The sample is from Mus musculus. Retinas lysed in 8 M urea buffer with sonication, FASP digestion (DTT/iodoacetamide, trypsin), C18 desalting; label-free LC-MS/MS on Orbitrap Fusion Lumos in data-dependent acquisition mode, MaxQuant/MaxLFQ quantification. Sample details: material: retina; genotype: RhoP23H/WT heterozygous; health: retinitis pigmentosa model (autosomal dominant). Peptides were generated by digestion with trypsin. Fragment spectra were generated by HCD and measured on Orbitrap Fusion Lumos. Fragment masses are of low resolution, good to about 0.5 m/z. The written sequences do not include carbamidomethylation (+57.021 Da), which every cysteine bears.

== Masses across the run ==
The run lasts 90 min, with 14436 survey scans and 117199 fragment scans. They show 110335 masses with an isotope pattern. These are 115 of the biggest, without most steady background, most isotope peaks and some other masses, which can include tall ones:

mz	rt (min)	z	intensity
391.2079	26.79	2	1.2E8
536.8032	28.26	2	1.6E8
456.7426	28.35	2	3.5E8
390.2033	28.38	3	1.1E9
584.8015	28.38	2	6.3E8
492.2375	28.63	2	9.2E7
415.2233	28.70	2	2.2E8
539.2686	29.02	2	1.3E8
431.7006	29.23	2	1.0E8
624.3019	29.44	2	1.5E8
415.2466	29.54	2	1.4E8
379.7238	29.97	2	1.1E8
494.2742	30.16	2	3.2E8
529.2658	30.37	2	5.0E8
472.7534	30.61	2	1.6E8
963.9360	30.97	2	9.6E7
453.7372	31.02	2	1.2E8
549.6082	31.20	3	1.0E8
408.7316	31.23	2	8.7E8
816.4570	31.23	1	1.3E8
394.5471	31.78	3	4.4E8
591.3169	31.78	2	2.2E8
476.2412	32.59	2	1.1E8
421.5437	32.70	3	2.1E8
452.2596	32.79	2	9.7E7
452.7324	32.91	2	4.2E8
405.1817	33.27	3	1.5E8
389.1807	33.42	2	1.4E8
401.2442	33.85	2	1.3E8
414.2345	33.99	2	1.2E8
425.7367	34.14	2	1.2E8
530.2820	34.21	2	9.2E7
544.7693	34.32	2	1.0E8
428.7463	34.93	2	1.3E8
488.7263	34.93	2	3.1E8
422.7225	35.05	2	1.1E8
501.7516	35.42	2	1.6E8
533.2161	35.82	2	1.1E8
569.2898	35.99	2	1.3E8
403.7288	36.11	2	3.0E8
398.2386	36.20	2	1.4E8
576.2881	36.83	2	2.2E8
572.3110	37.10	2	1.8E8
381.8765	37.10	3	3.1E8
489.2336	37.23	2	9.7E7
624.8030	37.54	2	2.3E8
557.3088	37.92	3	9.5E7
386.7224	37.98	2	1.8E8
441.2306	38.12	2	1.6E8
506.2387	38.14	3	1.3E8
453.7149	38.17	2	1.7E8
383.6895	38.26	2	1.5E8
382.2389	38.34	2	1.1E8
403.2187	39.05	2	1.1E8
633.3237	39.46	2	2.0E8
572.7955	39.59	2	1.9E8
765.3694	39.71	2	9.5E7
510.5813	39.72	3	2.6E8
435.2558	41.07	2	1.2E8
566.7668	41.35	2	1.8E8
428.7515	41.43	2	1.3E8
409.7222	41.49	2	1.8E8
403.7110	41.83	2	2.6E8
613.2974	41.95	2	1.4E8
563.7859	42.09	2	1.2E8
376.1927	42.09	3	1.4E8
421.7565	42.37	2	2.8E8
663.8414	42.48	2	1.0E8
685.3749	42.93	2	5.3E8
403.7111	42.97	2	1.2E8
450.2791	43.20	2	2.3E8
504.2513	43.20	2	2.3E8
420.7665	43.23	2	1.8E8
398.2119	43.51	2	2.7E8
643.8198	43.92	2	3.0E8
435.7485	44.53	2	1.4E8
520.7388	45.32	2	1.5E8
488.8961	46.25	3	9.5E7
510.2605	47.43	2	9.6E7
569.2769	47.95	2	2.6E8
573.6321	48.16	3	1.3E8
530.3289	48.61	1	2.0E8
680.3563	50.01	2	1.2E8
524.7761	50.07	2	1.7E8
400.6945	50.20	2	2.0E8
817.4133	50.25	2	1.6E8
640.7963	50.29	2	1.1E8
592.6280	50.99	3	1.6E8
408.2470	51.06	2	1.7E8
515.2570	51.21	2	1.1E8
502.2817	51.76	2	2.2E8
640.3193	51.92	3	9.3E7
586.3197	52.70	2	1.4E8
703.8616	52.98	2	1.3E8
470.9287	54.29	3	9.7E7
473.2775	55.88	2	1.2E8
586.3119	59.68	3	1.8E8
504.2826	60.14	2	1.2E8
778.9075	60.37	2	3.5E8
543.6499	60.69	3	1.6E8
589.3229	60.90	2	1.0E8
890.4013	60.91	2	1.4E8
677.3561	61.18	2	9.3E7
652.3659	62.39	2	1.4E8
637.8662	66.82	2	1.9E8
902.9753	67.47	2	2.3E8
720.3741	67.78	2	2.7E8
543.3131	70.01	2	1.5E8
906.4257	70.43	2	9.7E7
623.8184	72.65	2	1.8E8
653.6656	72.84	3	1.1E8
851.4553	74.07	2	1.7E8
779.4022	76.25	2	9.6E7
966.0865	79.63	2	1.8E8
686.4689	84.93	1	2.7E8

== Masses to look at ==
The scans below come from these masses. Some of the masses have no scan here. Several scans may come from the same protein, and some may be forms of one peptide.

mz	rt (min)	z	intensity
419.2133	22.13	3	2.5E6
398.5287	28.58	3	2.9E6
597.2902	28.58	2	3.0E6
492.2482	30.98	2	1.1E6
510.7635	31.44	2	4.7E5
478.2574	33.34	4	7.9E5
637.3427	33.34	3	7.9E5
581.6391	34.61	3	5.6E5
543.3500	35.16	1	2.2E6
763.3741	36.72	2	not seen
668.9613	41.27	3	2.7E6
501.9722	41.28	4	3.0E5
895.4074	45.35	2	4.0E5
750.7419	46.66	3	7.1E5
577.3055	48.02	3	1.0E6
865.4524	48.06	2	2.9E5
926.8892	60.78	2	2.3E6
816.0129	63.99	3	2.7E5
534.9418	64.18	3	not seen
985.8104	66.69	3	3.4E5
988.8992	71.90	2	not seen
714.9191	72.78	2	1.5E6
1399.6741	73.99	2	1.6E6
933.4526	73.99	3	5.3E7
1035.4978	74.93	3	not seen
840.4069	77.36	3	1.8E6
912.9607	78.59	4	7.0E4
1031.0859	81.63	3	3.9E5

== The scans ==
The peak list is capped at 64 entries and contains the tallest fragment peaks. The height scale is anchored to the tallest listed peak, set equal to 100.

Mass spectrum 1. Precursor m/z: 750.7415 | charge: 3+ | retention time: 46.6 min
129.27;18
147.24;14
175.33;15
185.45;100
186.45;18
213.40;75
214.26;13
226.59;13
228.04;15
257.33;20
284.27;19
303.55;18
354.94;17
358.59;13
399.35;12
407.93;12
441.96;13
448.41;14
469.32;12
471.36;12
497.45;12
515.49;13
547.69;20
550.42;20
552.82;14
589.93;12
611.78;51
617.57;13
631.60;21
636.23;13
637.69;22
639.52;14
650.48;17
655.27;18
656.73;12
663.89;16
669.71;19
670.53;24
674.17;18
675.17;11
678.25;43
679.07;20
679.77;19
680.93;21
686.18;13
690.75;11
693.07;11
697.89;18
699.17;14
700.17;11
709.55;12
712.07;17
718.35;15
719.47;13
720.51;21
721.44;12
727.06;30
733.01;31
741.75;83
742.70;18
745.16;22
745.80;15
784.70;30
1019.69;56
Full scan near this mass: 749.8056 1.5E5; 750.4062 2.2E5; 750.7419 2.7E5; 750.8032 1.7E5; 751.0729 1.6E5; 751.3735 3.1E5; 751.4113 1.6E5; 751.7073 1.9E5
Rank 1: VLAGQTLDIN[+0.9840]MAGEPKPNRPK (0.40) or VLAGQTLDINMAGEPKPNRPK via the M+1 peak (0.25)
A deamidated peptide is hard to tell from a heavier isotope of the unmodified one.
Interpreted peaks for the first candidate: 147.24 y1 +K, 611.78 y5, 547.69 y10++, 670.53 y12++ +N[+0.9840]M, 727.06 y13++ +I, 784.70 y14++ +D, 656.73 y18+++, 1019.69 y19++ +A, 213.40 b2 +VL, 284.27 b3 +A, 469.32 b5 +GQ, 129.27 y1-H2O, 497.45 y4-NH3, 699.17 b14-H2O++, 185.45 a2, 745.16 precursor-H2O+++

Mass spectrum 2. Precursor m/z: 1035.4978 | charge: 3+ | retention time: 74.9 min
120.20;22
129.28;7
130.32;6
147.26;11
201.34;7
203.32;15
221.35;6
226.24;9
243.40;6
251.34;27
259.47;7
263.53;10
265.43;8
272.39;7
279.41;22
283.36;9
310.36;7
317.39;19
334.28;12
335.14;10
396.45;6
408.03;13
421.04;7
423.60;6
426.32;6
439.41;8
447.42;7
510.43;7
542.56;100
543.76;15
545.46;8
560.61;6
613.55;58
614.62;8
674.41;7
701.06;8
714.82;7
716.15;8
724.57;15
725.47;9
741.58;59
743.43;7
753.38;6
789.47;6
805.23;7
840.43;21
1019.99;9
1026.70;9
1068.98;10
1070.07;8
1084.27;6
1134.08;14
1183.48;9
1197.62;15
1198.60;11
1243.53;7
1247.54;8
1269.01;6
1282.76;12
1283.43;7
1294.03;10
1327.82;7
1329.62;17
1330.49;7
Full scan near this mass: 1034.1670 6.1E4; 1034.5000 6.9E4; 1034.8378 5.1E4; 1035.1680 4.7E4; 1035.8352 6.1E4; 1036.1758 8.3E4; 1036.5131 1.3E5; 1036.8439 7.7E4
Rank 1: none found

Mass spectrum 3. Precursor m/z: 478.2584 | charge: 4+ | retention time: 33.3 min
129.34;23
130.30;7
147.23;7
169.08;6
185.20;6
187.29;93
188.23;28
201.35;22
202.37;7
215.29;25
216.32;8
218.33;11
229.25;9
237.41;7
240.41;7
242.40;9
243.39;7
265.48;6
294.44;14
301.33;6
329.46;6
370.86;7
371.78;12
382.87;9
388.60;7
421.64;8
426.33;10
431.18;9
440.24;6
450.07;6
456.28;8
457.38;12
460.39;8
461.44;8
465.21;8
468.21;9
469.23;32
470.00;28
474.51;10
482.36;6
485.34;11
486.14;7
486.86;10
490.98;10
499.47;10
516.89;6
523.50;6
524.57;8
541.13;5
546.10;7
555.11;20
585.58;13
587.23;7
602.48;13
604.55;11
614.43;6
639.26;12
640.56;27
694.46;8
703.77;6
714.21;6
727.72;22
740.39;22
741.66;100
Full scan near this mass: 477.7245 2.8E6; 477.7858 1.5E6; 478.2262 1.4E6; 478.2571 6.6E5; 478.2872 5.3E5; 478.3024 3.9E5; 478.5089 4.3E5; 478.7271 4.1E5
Rank 1: EKGNLTHSLQVTQQQAK (0.98)
Interpreted peaks: 147.23 y1 +K, 218.33 y2 +A, 474.51 y4 +QQ, 602.48 y5 +Q, 741.66 y13++, 215.29 b4++, 490.98 b9++, 555.11 b10++ +Q, 604.55 b11++ +V, 201.35 y2-NH3

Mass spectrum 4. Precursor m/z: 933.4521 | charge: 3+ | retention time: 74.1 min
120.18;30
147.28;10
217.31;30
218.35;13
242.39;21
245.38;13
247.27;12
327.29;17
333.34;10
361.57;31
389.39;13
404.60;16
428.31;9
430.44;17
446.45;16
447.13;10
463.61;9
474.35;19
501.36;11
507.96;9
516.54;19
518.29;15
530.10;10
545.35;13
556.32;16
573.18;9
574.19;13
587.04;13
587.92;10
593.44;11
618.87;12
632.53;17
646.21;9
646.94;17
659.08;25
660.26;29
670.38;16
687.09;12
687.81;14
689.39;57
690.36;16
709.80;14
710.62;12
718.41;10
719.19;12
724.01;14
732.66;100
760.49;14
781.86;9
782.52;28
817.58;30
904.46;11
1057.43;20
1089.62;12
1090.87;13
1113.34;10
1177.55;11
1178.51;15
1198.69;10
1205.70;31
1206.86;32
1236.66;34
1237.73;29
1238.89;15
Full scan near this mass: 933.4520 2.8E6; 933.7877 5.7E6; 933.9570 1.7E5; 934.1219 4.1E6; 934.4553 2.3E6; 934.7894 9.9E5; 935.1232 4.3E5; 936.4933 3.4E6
Rank 1: SGPFGQIFRPDNFVFGQSGAGNNWAK (0.99)
Interpreted peaks: 147.28 y1 +K, 404.60 y3 +WA, 518.29 y4 +N, 632.53 y5 +N, 689.39 y6 +G, 760.49 y7 +A, 817.58 y8 +G, 904.46 y9 +S, 1089.62 y11 +GQ, 1236.66 y12 +F, 1113.34 y20++, 1177.55 y21++ +Q, 1205.70 y22++ +G, 242.39 b3 +SGP, 389.39 b4 +F, 446.45 b5 +G, 659.08 b12++, 732.66 b13++ +F, 501.36 y4-NH3, 428.31 b5-H2O, 120.18 F immonium, 690.36 y6 isotope, 1237.73 y12 isotope

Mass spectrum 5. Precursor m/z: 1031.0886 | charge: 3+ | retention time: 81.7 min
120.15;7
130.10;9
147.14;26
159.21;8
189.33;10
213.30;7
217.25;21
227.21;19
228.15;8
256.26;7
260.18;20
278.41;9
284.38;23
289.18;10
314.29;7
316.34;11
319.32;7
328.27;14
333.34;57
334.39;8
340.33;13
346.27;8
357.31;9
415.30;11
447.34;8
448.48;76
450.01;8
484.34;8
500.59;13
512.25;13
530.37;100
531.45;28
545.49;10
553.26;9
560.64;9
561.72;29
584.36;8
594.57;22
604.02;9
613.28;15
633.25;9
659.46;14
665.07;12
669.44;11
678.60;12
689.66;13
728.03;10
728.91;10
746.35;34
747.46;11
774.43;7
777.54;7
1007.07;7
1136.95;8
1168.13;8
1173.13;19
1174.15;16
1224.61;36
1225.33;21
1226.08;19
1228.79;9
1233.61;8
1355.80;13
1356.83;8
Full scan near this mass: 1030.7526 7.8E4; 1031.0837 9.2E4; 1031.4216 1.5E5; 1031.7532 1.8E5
Rank 1: SEPDDSDPFSFDGPEIMGCTGCQIDWK via the M+1 peak (0.90)
Interpreted peaks: 147.14 y1 +K, 333.34 y2 +W, 448.48 y3 +D, 689.66 y5 +QI, 584.36 y9++, 1355.80 y11 +MG, 678.60 y11++, 1173.13 y20++, 217.25 b2 +SE, 314.29 b3 +P, 746.35 b7, 189.33 a2, 316.34 y2-NH3 or b6++, 1224.61 y10 or b11, 120.15 F immonium, 159.21 W immonium, 1356.83 y11 isotope

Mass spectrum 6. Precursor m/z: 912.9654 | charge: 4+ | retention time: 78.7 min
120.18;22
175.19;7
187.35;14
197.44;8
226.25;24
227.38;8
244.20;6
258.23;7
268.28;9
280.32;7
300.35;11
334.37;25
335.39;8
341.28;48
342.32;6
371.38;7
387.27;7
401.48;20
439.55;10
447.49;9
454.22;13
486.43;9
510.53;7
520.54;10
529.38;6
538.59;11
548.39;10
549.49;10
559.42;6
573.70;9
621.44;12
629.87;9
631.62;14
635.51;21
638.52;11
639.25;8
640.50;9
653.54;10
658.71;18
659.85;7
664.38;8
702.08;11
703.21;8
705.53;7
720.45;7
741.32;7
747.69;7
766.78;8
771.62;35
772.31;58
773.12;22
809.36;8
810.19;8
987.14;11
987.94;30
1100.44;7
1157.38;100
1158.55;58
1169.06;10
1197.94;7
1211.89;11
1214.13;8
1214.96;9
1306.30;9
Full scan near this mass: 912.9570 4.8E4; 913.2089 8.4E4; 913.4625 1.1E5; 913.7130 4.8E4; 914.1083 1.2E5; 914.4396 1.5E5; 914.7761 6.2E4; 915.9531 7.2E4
Rank 1: GEFLTTASMVSVLPQDPSLPCIHLFTATPHPER (0.99)
Interpreted peaks: 175.19 y1 +R, 401.48 y3 +PE, 538.59 y4 +H, 635.51 y5 +P, 1169.06 y10, 653.54 y11++ +H, 987.14 y17++, 658.71 y17+++, 1157.38 y20++ +PQD, 187.35 b2 +GE, 334.37 b3 +F, 447.49 b4 +L, 548.39 b5 +T, 720.45 b7 +TA, 987.94 b19++, 631.62 b6-H2O, 520.54 y4-H2O or a5, 120.18 F immonium

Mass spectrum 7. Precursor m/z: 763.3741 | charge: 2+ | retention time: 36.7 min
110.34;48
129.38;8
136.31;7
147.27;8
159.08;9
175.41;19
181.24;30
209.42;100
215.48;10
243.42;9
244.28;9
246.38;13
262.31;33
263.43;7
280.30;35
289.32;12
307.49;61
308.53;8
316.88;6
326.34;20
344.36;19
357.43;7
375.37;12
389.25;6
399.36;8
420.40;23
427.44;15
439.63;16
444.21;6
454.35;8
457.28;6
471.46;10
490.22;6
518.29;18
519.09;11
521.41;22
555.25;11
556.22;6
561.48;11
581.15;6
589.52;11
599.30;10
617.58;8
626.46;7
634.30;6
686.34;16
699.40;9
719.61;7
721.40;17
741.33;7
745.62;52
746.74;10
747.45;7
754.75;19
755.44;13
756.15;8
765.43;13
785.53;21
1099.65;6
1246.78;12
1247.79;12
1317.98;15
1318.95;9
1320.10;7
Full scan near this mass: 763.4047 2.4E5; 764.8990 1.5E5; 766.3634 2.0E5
Rank 1: HAAFQADVSQGPAAR (0.90)
Interpreted peaks: 175.41 y1 +R, 246.38 y2 +A, 471.46 y5 +GPA, 599.30 y6 +Q, 785.53 y8 +VS, 1099.65 y11 +QAD, 1246.78 y12 +F, 1317.98 y13 +A, 209.42 b2 +HA, 280.30 b3 +A, 427.44 b4 +F, 555.25 b5 +Q, 626.46 b6 +A, 741.33 b7 +D, 454.35 y5-NH3, 262.31 b3-H2O, 181.24 a2, 399.36 a4, 686.34 y7 or y14-H2O++, 754.75 precursor-H2O++, 1247.79 y12 isotope, 1318.95 y13 isotope

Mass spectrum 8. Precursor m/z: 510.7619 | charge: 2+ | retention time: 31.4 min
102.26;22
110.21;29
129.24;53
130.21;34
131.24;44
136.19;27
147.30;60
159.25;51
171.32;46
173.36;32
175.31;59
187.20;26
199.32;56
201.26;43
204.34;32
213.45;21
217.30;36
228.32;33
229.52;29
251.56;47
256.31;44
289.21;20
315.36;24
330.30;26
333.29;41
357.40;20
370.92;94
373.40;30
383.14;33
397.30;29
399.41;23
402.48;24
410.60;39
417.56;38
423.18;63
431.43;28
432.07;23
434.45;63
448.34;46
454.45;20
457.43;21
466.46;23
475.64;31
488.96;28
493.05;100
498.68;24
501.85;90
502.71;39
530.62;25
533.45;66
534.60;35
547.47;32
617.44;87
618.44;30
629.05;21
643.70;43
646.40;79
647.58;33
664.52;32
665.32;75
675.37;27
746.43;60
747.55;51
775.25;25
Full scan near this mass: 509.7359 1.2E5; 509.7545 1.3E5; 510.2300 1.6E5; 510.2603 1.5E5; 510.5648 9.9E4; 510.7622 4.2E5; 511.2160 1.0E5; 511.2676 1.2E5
Rank 1: ASSEIVTEGK (0.99)
Interpreted peaks: 147.30 y1 +K, 204.34 y2 +G, 333.29 y3 +E, 434.45 y4 +T, 533.45 y5 +V, 646.40 y6 +I, 432.07 y8++ +SE, 159.25 b2 +AS, 129.24 y1-H2O, 187.20 y2-NH3, 315.36 y3-H2O, 357.40 b4-H2O, 131.24 a2, 501.85 precursor-H2O++, 647.58 y6 isotope

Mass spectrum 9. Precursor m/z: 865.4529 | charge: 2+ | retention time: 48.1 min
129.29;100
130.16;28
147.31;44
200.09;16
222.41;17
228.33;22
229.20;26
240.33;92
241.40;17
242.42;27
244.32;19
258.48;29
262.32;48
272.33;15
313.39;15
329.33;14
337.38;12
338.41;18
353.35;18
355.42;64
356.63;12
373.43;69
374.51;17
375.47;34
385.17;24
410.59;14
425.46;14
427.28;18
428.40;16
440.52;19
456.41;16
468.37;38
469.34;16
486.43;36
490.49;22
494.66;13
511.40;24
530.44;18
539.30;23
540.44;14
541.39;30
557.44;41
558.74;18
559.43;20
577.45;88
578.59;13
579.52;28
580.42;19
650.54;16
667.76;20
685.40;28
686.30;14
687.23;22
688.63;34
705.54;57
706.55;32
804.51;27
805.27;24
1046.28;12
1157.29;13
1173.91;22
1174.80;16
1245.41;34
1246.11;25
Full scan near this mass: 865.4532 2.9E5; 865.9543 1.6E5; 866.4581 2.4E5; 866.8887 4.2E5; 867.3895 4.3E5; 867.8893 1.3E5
Rank 1: EKDLAQLQVQSDLDK (0.99)
Interpreted peaks: 147.31 y1 +K, 262.32 y2 +D, 375.47 y3 +L, 490.49 y4 +D, 577.45 y5 +S, 705.54 y6 +Q, 804.51 y7 +V, 1173.91 y10 +QLQ, 373.43 b3 +EKD, 486.43 b4 +L, 557.44 b5 +A, 685.40 b6 +Q, 129.29 y1-H2O, 244.32 y2-H2O, 559.43 y5-H2O, 240.33 b2-H2O, 355.42 b3-H2O, 468.37 b4-H2O, 374.51 b3 isotope, 578.59 y5 isotope, 686.30 b6 isotope, 706.55 y6 isotope, 1174.80 y10 isotope

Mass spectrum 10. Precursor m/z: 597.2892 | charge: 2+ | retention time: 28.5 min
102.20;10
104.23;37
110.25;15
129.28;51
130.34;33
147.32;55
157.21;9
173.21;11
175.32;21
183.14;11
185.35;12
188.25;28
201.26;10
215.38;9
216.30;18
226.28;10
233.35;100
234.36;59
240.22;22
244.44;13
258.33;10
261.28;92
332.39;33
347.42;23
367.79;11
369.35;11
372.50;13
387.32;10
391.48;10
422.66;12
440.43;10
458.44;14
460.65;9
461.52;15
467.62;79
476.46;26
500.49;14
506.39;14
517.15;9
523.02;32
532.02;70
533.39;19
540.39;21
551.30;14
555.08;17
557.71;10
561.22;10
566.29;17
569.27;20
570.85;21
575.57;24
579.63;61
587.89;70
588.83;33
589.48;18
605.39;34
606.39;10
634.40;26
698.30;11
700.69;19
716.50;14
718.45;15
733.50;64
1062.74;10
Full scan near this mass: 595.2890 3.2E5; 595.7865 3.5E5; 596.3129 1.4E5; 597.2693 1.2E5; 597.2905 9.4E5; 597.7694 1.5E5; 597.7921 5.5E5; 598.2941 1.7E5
Rank 1: MEAEKEELSK (0.99)
Interpreted peaks: 147.32 y1 +K, 234.36 y2 +S, 347.42 y3 +L, 476.46 y4 +E, 605.39 y5 +E, 733.50 y6 +K, 467.62 y8++ +AE, 1062.74 y9 +E, 532.02 y9++, 261.28 b2 +ME, 332.39 b3 +A, 589.48 b5 +EK, 718.45 b6 +E, 129.28 y1-H2O, 216.30 y2-H2O, 233.35 a2, 458.44 y4-H2O or y8-H2O++, 587.89 precursor-H2O++, 606.39 y5 isotope

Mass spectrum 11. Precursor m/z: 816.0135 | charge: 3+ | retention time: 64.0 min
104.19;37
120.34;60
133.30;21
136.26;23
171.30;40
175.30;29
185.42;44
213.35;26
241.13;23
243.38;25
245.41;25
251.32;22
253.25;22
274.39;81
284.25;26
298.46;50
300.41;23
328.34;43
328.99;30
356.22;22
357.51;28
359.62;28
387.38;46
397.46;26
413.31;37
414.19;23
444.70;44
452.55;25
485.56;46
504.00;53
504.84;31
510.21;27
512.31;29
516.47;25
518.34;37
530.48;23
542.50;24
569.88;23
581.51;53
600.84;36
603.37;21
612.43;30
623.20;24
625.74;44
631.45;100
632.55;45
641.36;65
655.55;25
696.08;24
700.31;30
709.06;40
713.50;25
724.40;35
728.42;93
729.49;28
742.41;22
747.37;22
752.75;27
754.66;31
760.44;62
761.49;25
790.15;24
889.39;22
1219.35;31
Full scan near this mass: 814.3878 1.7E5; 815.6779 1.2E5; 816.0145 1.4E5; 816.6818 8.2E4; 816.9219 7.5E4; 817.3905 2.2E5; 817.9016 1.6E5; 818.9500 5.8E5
Rank 1: QPDKEFCFMDEEEEDEIRV via the M+1 peak (0.90)
Interpreted peaks: 274.39 y2 +RV, 387.38 y3 +I, 516.47 y4 +E, 631.45 y5 +D, 760.44 y6 +E, 889.39 y7 +E, 742.41 y6-H2O, 104.19 M immonium, 120.34 F immonium, 632.55 y5 isotope, 761.49 y6 isotope

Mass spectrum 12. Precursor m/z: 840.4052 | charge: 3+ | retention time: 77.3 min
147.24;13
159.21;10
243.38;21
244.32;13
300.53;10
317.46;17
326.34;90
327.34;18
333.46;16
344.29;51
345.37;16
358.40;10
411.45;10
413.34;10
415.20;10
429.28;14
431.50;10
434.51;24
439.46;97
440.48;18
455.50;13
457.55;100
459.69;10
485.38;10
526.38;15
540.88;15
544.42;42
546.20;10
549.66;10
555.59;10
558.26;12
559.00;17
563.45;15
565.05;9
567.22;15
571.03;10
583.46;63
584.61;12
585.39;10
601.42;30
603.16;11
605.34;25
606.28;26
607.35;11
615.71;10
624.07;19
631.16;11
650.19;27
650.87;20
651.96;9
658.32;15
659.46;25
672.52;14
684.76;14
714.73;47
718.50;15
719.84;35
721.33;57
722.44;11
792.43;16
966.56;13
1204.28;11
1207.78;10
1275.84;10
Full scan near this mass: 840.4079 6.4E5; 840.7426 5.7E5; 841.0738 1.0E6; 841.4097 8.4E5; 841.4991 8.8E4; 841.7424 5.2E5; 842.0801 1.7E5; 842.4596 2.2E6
Rank 1: EGDEVVSINGNPCADLTYPEVIK (0.60)
Interpreted peaks: 147.24 y1 +K, 606.28 b12++, 159.21 a2

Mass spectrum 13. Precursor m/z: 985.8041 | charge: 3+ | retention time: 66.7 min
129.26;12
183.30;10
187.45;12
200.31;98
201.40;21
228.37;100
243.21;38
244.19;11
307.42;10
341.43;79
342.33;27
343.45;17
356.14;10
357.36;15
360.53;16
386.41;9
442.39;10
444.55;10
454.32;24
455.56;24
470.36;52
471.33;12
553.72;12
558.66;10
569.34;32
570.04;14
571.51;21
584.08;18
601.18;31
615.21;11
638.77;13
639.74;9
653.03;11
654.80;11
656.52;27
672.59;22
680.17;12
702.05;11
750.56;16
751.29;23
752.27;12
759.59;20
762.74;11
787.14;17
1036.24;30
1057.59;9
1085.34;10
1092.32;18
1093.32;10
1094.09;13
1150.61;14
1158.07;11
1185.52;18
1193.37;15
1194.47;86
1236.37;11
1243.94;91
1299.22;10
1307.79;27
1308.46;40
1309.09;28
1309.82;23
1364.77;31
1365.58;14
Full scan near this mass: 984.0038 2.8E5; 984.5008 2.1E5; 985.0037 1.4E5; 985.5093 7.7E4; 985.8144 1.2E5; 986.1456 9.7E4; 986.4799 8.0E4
Rank 1: NLLEVSEVEQELACQN[+0.9840]DHSSALQNVK (0.60) or NLLEVSEVEQELACQ[+0.9840]NDHSSALQNVK (0.30)
Localization is not certain.
Interpreted peaks for the first candidate: 360.53 y3 +NVK, 601.18 y5 +LQ, 672.59 y6 +A, 759.59 y7 +S, 787.14 y14++, 1150.61 y20++, 1194.47 y21++ +S, 1243.94 y22++ +V, 1308.46 y23++ +E, 1364.77 y24++ +L, 341.43 b3 +NLL, 470.36 b4 +E, 569.34 b5 +V, 656.52 b6 +S, 129.26 y1-H2O, 200.31 a2, 442.39 a4, 228.37 b2 or y2-H2O, 471.33 b4 isotope

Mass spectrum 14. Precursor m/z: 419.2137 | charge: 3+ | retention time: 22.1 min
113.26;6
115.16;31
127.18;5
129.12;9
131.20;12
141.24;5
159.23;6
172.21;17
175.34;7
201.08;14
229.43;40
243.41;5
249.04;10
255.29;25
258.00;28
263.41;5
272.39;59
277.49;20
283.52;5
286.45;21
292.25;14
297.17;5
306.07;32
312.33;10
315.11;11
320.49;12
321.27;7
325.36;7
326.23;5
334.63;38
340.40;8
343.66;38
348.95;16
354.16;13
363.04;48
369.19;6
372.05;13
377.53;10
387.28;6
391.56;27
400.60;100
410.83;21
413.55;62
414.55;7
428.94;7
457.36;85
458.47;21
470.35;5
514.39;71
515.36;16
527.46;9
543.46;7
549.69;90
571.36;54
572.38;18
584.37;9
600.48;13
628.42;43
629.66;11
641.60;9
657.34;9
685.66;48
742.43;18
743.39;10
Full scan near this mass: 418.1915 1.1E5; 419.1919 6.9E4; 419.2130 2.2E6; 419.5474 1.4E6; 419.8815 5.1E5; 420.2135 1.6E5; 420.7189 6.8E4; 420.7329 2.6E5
Rank 1: LLGSPGSEDGAPR (0.95)
Interpreted peaks: 175.34 y1 +R, 272.39 y2 +P, 343.66 y3 +A, 400.60 y4 +G, 201.08 y4++, 263.41 b6++, 428.94 b9++ +SED, 457.36 b10++ +G, 413.55 precursor-H2O+++

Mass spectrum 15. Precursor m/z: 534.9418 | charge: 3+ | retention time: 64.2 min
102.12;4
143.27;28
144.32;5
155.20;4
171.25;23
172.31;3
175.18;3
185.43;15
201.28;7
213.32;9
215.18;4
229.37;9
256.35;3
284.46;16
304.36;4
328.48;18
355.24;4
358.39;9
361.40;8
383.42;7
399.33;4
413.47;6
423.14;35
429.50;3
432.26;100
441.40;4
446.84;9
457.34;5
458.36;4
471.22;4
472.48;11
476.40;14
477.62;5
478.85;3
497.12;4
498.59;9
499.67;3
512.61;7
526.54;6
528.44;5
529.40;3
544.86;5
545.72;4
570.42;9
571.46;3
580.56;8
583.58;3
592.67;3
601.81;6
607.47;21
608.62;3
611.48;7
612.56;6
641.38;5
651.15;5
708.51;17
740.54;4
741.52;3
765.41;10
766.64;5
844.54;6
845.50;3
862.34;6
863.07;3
Rank 1: AVLVDLEPGTMDSVR via the M+1 peak (0.75)
Interpreted peaks: 175.18 y1 +R, 361.40 y3 +SV, 476.40 y4 +D, 607.47 y5 +M, 708.51 y6 +T, 765.41 y7 +G, 171.25 b2 +AV, 284.46 b3 +L, 611.48 b6 +VDL, 740.54 b7 +E, 498.59 b10++ +PGT, 844.54 y8-H2O, 423.14 y8-H2O++, 143.27 a2, 608.62 y5 isotope

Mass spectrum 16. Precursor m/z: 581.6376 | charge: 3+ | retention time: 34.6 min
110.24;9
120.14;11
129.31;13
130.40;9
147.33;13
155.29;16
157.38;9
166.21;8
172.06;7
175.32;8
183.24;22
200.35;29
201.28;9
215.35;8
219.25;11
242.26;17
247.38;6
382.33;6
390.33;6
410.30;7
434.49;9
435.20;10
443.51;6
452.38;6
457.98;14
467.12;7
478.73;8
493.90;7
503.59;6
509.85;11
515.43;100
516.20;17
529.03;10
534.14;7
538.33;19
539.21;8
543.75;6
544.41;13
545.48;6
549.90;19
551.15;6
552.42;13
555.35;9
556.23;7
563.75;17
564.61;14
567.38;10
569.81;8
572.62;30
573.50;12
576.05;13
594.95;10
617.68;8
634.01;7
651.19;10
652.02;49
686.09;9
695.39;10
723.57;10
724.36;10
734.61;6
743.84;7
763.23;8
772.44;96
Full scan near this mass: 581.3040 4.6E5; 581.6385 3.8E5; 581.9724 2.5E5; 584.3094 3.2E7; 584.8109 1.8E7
Rank 1: AQPGSPQ[+0.9840]ALGGPHGPATAK (0.45) or AQPGSPQALGGPHGPATAK via the M+1 peak (0.20)
A deamidated peptide is hard to tell from a heavier isotope of the unmodified one.
Interpreted peaks for the first candidate: 147.33 y1 +K, 390.33 y4 +ATA, 544.41 y6 +GP, 503.59 y11++, 652.02 y14++ +PQ[+0.9840]A, 435.20 y14+++, 695.39 y15++ +S, 724.36 y16++ +G, 772.44 y17++ +P, 515.43 y17+++, 538.33 b6, 129.31 y1-H2O, 183.24 b2-NH3, 200.35 b2 or y2-H2O, 576.05 precursor-H2O+++, 110.24 H immonium

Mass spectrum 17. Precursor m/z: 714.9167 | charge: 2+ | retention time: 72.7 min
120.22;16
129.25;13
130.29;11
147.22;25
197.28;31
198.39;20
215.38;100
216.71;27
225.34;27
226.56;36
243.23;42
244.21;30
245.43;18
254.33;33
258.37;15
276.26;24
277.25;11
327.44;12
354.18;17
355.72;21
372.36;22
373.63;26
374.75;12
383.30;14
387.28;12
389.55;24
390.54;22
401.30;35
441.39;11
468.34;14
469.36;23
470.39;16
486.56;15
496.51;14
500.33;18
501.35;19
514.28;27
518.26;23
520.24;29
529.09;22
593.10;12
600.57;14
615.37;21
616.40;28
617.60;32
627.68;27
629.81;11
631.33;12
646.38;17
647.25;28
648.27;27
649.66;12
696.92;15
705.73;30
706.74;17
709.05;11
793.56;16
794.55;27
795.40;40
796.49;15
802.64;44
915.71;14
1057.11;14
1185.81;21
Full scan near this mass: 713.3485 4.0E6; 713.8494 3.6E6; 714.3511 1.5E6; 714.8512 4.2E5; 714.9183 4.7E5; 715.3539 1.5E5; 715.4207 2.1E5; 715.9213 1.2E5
Rank 1: ELM[+15.9949]QVVLAR[+0.9840]KPK (0.55) or ELM[+15.9949]QVVLARKPK via the M+1 peak (0.15) or ELM[+15.9949]Q[+0.9840]VVLARKPK (0.10) or GTIEILSDVQLIK (0.05)
Interpreted peaks for the first candidate: 147.22 y1 +K, 372.36 y3 +KP, 600.57 y5 +AR[+0.9840], 243.23 b2 +EL, 518.26 b4 +M[+15.9949]Q, 617.60 b5 +V, 1185.81 b10, 129.25 y1-H2O, 225.34 b2-H2O, 500.33 b4-H2O, 501.35 b4-NH3, 215.38 a2, 705.73 precursor-H2O++

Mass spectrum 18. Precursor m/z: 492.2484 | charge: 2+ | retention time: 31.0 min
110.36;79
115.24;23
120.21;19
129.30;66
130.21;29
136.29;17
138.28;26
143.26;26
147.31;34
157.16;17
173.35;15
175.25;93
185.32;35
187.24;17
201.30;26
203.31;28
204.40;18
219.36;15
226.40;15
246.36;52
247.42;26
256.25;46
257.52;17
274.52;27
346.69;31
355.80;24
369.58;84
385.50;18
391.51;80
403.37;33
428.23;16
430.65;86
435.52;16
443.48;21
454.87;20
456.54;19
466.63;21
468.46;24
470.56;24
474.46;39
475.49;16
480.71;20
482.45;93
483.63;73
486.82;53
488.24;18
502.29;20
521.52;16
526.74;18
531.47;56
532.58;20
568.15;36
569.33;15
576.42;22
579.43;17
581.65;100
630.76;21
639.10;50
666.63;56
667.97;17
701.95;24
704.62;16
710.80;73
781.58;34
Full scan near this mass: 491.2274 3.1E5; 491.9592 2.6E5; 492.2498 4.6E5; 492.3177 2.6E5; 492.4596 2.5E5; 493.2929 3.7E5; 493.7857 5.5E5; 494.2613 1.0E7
Rank 1: DSAEVLGHR (0.99)
Interpreted peaks: 369.58 y3 +GHR, 482.45 y4 +L, 581.65 y5 +V, 710.80 y6 +E, 781.58 y7 +A, 391.51 y7++, 203.31 b2 +DS, 403.37 b4 +AE, 502.29 b5 +V, 185.32 b2-H2O, 256.25 b3-H2O, 246.36 a3, 175.25 y1 or a2, 110.36 H immonium

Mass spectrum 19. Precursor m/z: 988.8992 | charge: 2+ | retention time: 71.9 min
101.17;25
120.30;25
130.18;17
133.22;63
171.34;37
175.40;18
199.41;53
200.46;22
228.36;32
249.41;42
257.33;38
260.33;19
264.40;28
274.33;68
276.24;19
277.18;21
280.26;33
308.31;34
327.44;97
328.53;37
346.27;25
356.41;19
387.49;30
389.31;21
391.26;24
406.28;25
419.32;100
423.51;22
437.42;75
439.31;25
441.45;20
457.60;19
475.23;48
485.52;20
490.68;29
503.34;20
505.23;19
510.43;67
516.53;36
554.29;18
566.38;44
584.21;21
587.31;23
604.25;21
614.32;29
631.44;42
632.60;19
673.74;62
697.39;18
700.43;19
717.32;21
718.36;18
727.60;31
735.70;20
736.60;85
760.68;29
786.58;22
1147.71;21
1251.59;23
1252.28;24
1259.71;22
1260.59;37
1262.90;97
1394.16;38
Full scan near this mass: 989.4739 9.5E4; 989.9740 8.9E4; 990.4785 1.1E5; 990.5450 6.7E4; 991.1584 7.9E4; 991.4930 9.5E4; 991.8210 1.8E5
Rank 1: EFCFMDEEEEDEIRV (0.99)
Interpreted peaks: 274.33 y2 +RV, 387.49 y3 +I, 516.53 y4 +E, 631.44 y5 +D, 760.68 y6 +E, 1147.71 y9 +EEE, 1262.90 y10 +D, 277.18 b2 +EF, 437.42 b3 +C, 584.21 b4 +F, 419.32 b3-H2O, 566.38 b4-H2O, 697.39 b5-H2O, 249.41 a2, 120.30 F immonium, 632.60 y5 isotope

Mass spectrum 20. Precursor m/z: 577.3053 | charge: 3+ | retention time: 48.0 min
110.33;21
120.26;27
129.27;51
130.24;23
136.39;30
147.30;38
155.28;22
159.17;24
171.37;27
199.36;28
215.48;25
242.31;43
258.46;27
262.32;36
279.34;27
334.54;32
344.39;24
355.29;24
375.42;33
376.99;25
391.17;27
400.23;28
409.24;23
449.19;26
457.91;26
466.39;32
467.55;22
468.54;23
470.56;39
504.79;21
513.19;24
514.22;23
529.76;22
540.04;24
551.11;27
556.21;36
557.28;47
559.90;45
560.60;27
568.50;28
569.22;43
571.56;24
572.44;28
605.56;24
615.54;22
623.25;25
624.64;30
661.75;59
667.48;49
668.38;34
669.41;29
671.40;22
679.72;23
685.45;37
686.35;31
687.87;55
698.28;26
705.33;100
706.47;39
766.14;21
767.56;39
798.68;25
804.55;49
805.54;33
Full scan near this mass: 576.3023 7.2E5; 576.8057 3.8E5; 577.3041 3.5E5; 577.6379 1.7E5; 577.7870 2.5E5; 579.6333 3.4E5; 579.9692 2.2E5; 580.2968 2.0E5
Same neutral mass as scan 9, in a different charge state and at about the same time. Shared peaks include scan 9's b5, b6, y1, y2, y3, y6 and y7.
Rank 1: EKDLAQLQVQSDLDK (0.99)
Interpreted peaks: 147.30 y1 +K, 262.32 y2 +D, 375.42 y3 +L, 705.33 y6 +QSD, 804.55 y7 +V, 623.25 y11++, 679.72 y12++ +L, 258.46 b2 +EK, 557.28 b5 +DLA, 279.34 b5++, 685.45 b6 +Q, 798.68 b7 +L, 129.27 y1-H2O, 355.29 b3-H2O, 667.48 b6-H2O, 571.56 precursor-H2O+++, 706.47 y6 isotope, 805.54 y7 isotope

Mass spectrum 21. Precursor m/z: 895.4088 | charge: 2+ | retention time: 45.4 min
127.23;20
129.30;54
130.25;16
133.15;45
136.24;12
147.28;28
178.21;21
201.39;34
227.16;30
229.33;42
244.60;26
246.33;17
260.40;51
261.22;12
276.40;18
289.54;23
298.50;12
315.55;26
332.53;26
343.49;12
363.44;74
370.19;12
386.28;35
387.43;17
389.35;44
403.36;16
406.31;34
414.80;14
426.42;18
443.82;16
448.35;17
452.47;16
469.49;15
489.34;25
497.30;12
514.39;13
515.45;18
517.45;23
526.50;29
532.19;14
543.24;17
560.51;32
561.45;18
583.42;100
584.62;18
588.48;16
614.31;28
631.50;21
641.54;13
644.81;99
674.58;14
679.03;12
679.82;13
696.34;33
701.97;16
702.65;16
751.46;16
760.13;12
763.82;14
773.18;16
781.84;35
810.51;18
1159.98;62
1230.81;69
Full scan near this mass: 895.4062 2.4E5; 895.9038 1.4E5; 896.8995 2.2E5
Rank 1: VECK[+43.0058]AYGENIGYSEK (0.90)
Interpreted peaks: 147.28 y1 +K, 276.40 y2 +E, 363.44 y3 +S, 526.50 y4 +Y, 583.42 y5 +G, 810.51 y7 +NI, 1230.81 y11, 781.84 y13++ +CK[+43.0058], 229.33 b2 +VE, 389.35 b3 +C, 560.51 b4 +K[+43.0058], 631.50 b5 +A, 426.42 b7++ +YG, 129.30 y1-H2O, 201.39 a2, 136.24 Y immonium, 584.62 y5 isotope

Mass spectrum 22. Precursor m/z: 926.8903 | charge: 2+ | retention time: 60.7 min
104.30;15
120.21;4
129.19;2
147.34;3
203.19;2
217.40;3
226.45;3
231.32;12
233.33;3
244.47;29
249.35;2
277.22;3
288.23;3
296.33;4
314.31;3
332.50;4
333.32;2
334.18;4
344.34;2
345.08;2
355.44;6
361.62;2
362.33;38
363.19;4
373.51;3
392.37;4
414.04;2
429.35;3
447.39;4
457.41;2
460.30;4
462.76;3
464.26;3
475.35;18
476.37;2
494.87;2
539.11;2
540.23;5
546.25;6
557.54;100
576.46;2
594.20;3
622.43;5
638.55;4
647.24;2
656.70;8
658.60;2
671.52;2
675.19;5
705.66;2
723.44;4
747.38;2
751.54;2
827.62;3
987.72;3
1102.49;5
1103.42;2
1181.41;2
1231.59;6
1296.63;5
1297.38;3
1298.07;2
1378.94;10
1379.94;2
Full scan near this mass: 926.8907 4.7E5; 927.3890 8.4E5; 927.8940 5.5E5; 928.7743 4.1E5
Rank 1: DDMIFEDCGNVPSEPK (0.99)
Interpreted peaks: 147.34 y1 +K, 244.47 y2 +P, 373.51 y3 +E, 460.30 y4 +S, 557.54 y5 +P, 656.70 y6 +V, 827.62 y8 +GN, 987.72 y9 +C, 1231.59 y11 +ED, 1378.94 y12 +F, 231.32 b2 +DD, 362.33 b3 +M, 475.35 b4 +I, 622.43 b5 +F, 751.54 b6 +E, 1296.63 b11, 226.45 y2-H2O, 355.44 y3-H2O, 638.55 y6-H2O, 344.34 b3-H2O, 457.41 b4-H2O, 203.19 a2, 334.18 a3, 447.39 a4, 723.44 a6, 104.30 M immonium, 120.21 F immonium, 363.19 b3 isotope, 476.37 b4 isotope, 1379.94 y12 isotope

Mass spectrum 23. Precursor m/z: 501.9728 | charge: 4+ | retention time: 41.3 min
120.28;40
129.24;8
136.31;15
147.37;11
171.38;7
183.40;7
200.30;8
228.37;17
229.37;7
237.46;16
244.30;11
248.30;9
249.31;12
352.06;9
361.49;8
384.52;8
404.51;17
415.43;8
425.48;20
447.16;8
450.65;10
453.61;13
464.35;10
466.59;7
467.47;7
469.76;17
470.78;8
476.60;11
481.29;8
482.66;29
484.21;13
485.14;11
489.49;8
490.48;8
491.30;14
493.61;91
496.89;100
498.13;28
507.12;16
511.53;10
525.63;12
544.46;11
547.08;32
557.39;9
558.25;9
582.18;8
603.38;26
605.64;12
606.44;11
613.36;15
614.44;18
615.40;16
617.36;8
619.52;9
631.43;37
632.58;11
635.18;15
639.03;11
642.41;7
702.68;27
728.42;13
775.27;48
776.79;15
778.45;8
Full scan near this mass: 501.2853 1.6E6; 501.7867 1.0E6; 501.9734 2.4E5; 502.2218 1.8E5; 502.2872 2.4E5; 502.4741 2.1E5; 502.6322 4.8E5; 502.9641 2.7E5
Rank 1: REEESFNTYFSSEHSR (0.99)
Interpreted peaks: 200.30 y3++ +HSR, 425.48 y7++, 507.12 y8++ +Y, 557.39 y9++ +T, 617.36 y15+++, 415.43 b3 +REE, 544.46 b4 +E, 631.43 b5 +S, 778.45 b6 +F, 244.30 y2-H2O, 613.36 b5-H2O, 129.24 a1, 614.44 y10++ or b5-NH3, 120.28 F immonium, 136.31 Y immonium, 632.58 b5 isotope

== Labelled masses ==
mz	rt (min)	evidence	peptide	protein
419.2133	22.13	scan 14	LLGSPGSEDGAPR	Hsd17b8
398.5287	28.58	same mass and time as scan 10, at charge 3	MEAEKEELSK	Crocc
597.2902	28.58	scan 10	MEAEKEELSK	Crocc
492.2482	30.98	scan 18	DSAEVLGHR	Folh1
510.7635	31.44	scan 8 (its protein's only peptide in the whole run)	ASSEIVTEGK	Senp7 (rests on one peptide)
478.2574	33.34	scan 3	EKGNLTHSLQVTQQQAK	Crocc
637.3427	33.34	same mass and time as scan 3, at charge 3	EKGNLTHSLQVTQQQAK	Crocc
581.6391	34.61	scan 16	AQPGSPQ[+0.9840]ALGGPHGPATAK (only a guess)	Caskin1, if the peptide is right
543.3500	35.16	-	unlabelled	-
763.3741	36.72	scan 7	HAAFQADVSQGPAAR	Hsd17b8
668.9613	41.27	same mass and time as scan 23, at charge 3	REEESFNTYFSSEHSR	Crocc
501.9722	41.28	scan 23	REEESFNTYFSSEHSR	Crocc
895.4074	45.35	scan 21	VECK[+43.0058]AYGENIGYSEK	Atp1b1
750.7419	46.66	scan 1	VLAGQTLDIN[+0.9840]MAGEPKPNRPK (only a guess)	Raly, if the peptide is right
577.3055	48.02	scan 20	EKDLAQLQVQSDLDK	Crocc
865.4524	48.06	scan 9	EKDLAQLQVQSDLDK	Crocc
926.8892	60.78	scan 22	DDMIFEDCGNVPSEPK	Atp1b1
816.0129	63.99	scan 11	QPDKEFCFMDEEEEDEIRV via the M+1 peak	Cdc42ep4
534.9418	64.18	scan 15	AVLVDLEPGTMDSVR via the M+1 peak (uncertain)	Tubb4b (or a close relative), if the peptide is right
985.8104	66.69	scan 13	NLLEVSEVEQELACQN[+0.9840]DHSSALQNVK (site uncertain)	Vps45
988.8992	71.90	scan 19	EFCFMDEEEEDEIRV	Cdc42ep4
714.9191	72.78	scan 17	ELM[+15.9949]QVVLAR[+0.9840]KPK (uncertain)	Ap1s1, if the peptide is right
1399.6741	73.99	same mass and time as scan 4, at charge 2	SGPFGQIFRPDNFVFGQSGAGNNWAK	Tubb4b (or a close relative)
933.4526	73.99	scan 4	SGPFGQIFRPDNFVFGQSGAGNNWAK	Tubb4b (or a close relative)
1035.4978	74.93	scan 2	unlabelled	-
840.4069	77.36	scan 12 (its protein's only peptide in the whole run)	EGDEVVSINGNPCADLTYPEVIK (uncertain)	Synpo2, if the peptide is right (rests on one peptide)
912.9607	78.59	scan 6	GEFLTTASMVSVLPQDPSLPCIHLFTATPHPER	Scrn3
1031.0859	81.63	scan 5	SEPDDSDPFSFDGPEIMGCTGCQIDWK via the M+1 peak	Nap1l1

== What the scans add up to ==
- Scans 3, 9, 10, 20 and 23: 4 peptides of Rootletin (Crocc, Q8CJ40). These scans cover residues 282-297, 380-394, 605-621 and 1032-1041 of its 2009 residues.
- Scans 7 and 14: 2 peptides of (3R)-3-hydroxyacyl-CoA dehydrogenase (Hsd17b8, P50171). These scans cover residues 52-64 and 67-81 of its 259 residues.
- Scans 11 and 19: 2 peptides of Cdc42 effector protein 4 (Cdc42ep4, Q9JM96). These scans cover residues 331-349 of its 349 residues.
- Scans 21 and 22: 2 peptides of Sodium/potassium-transporting ATPase subunit beta-1 (Atp1b1, P14094). These scans cover residues 119-134 and 275-289 of its 304 residues.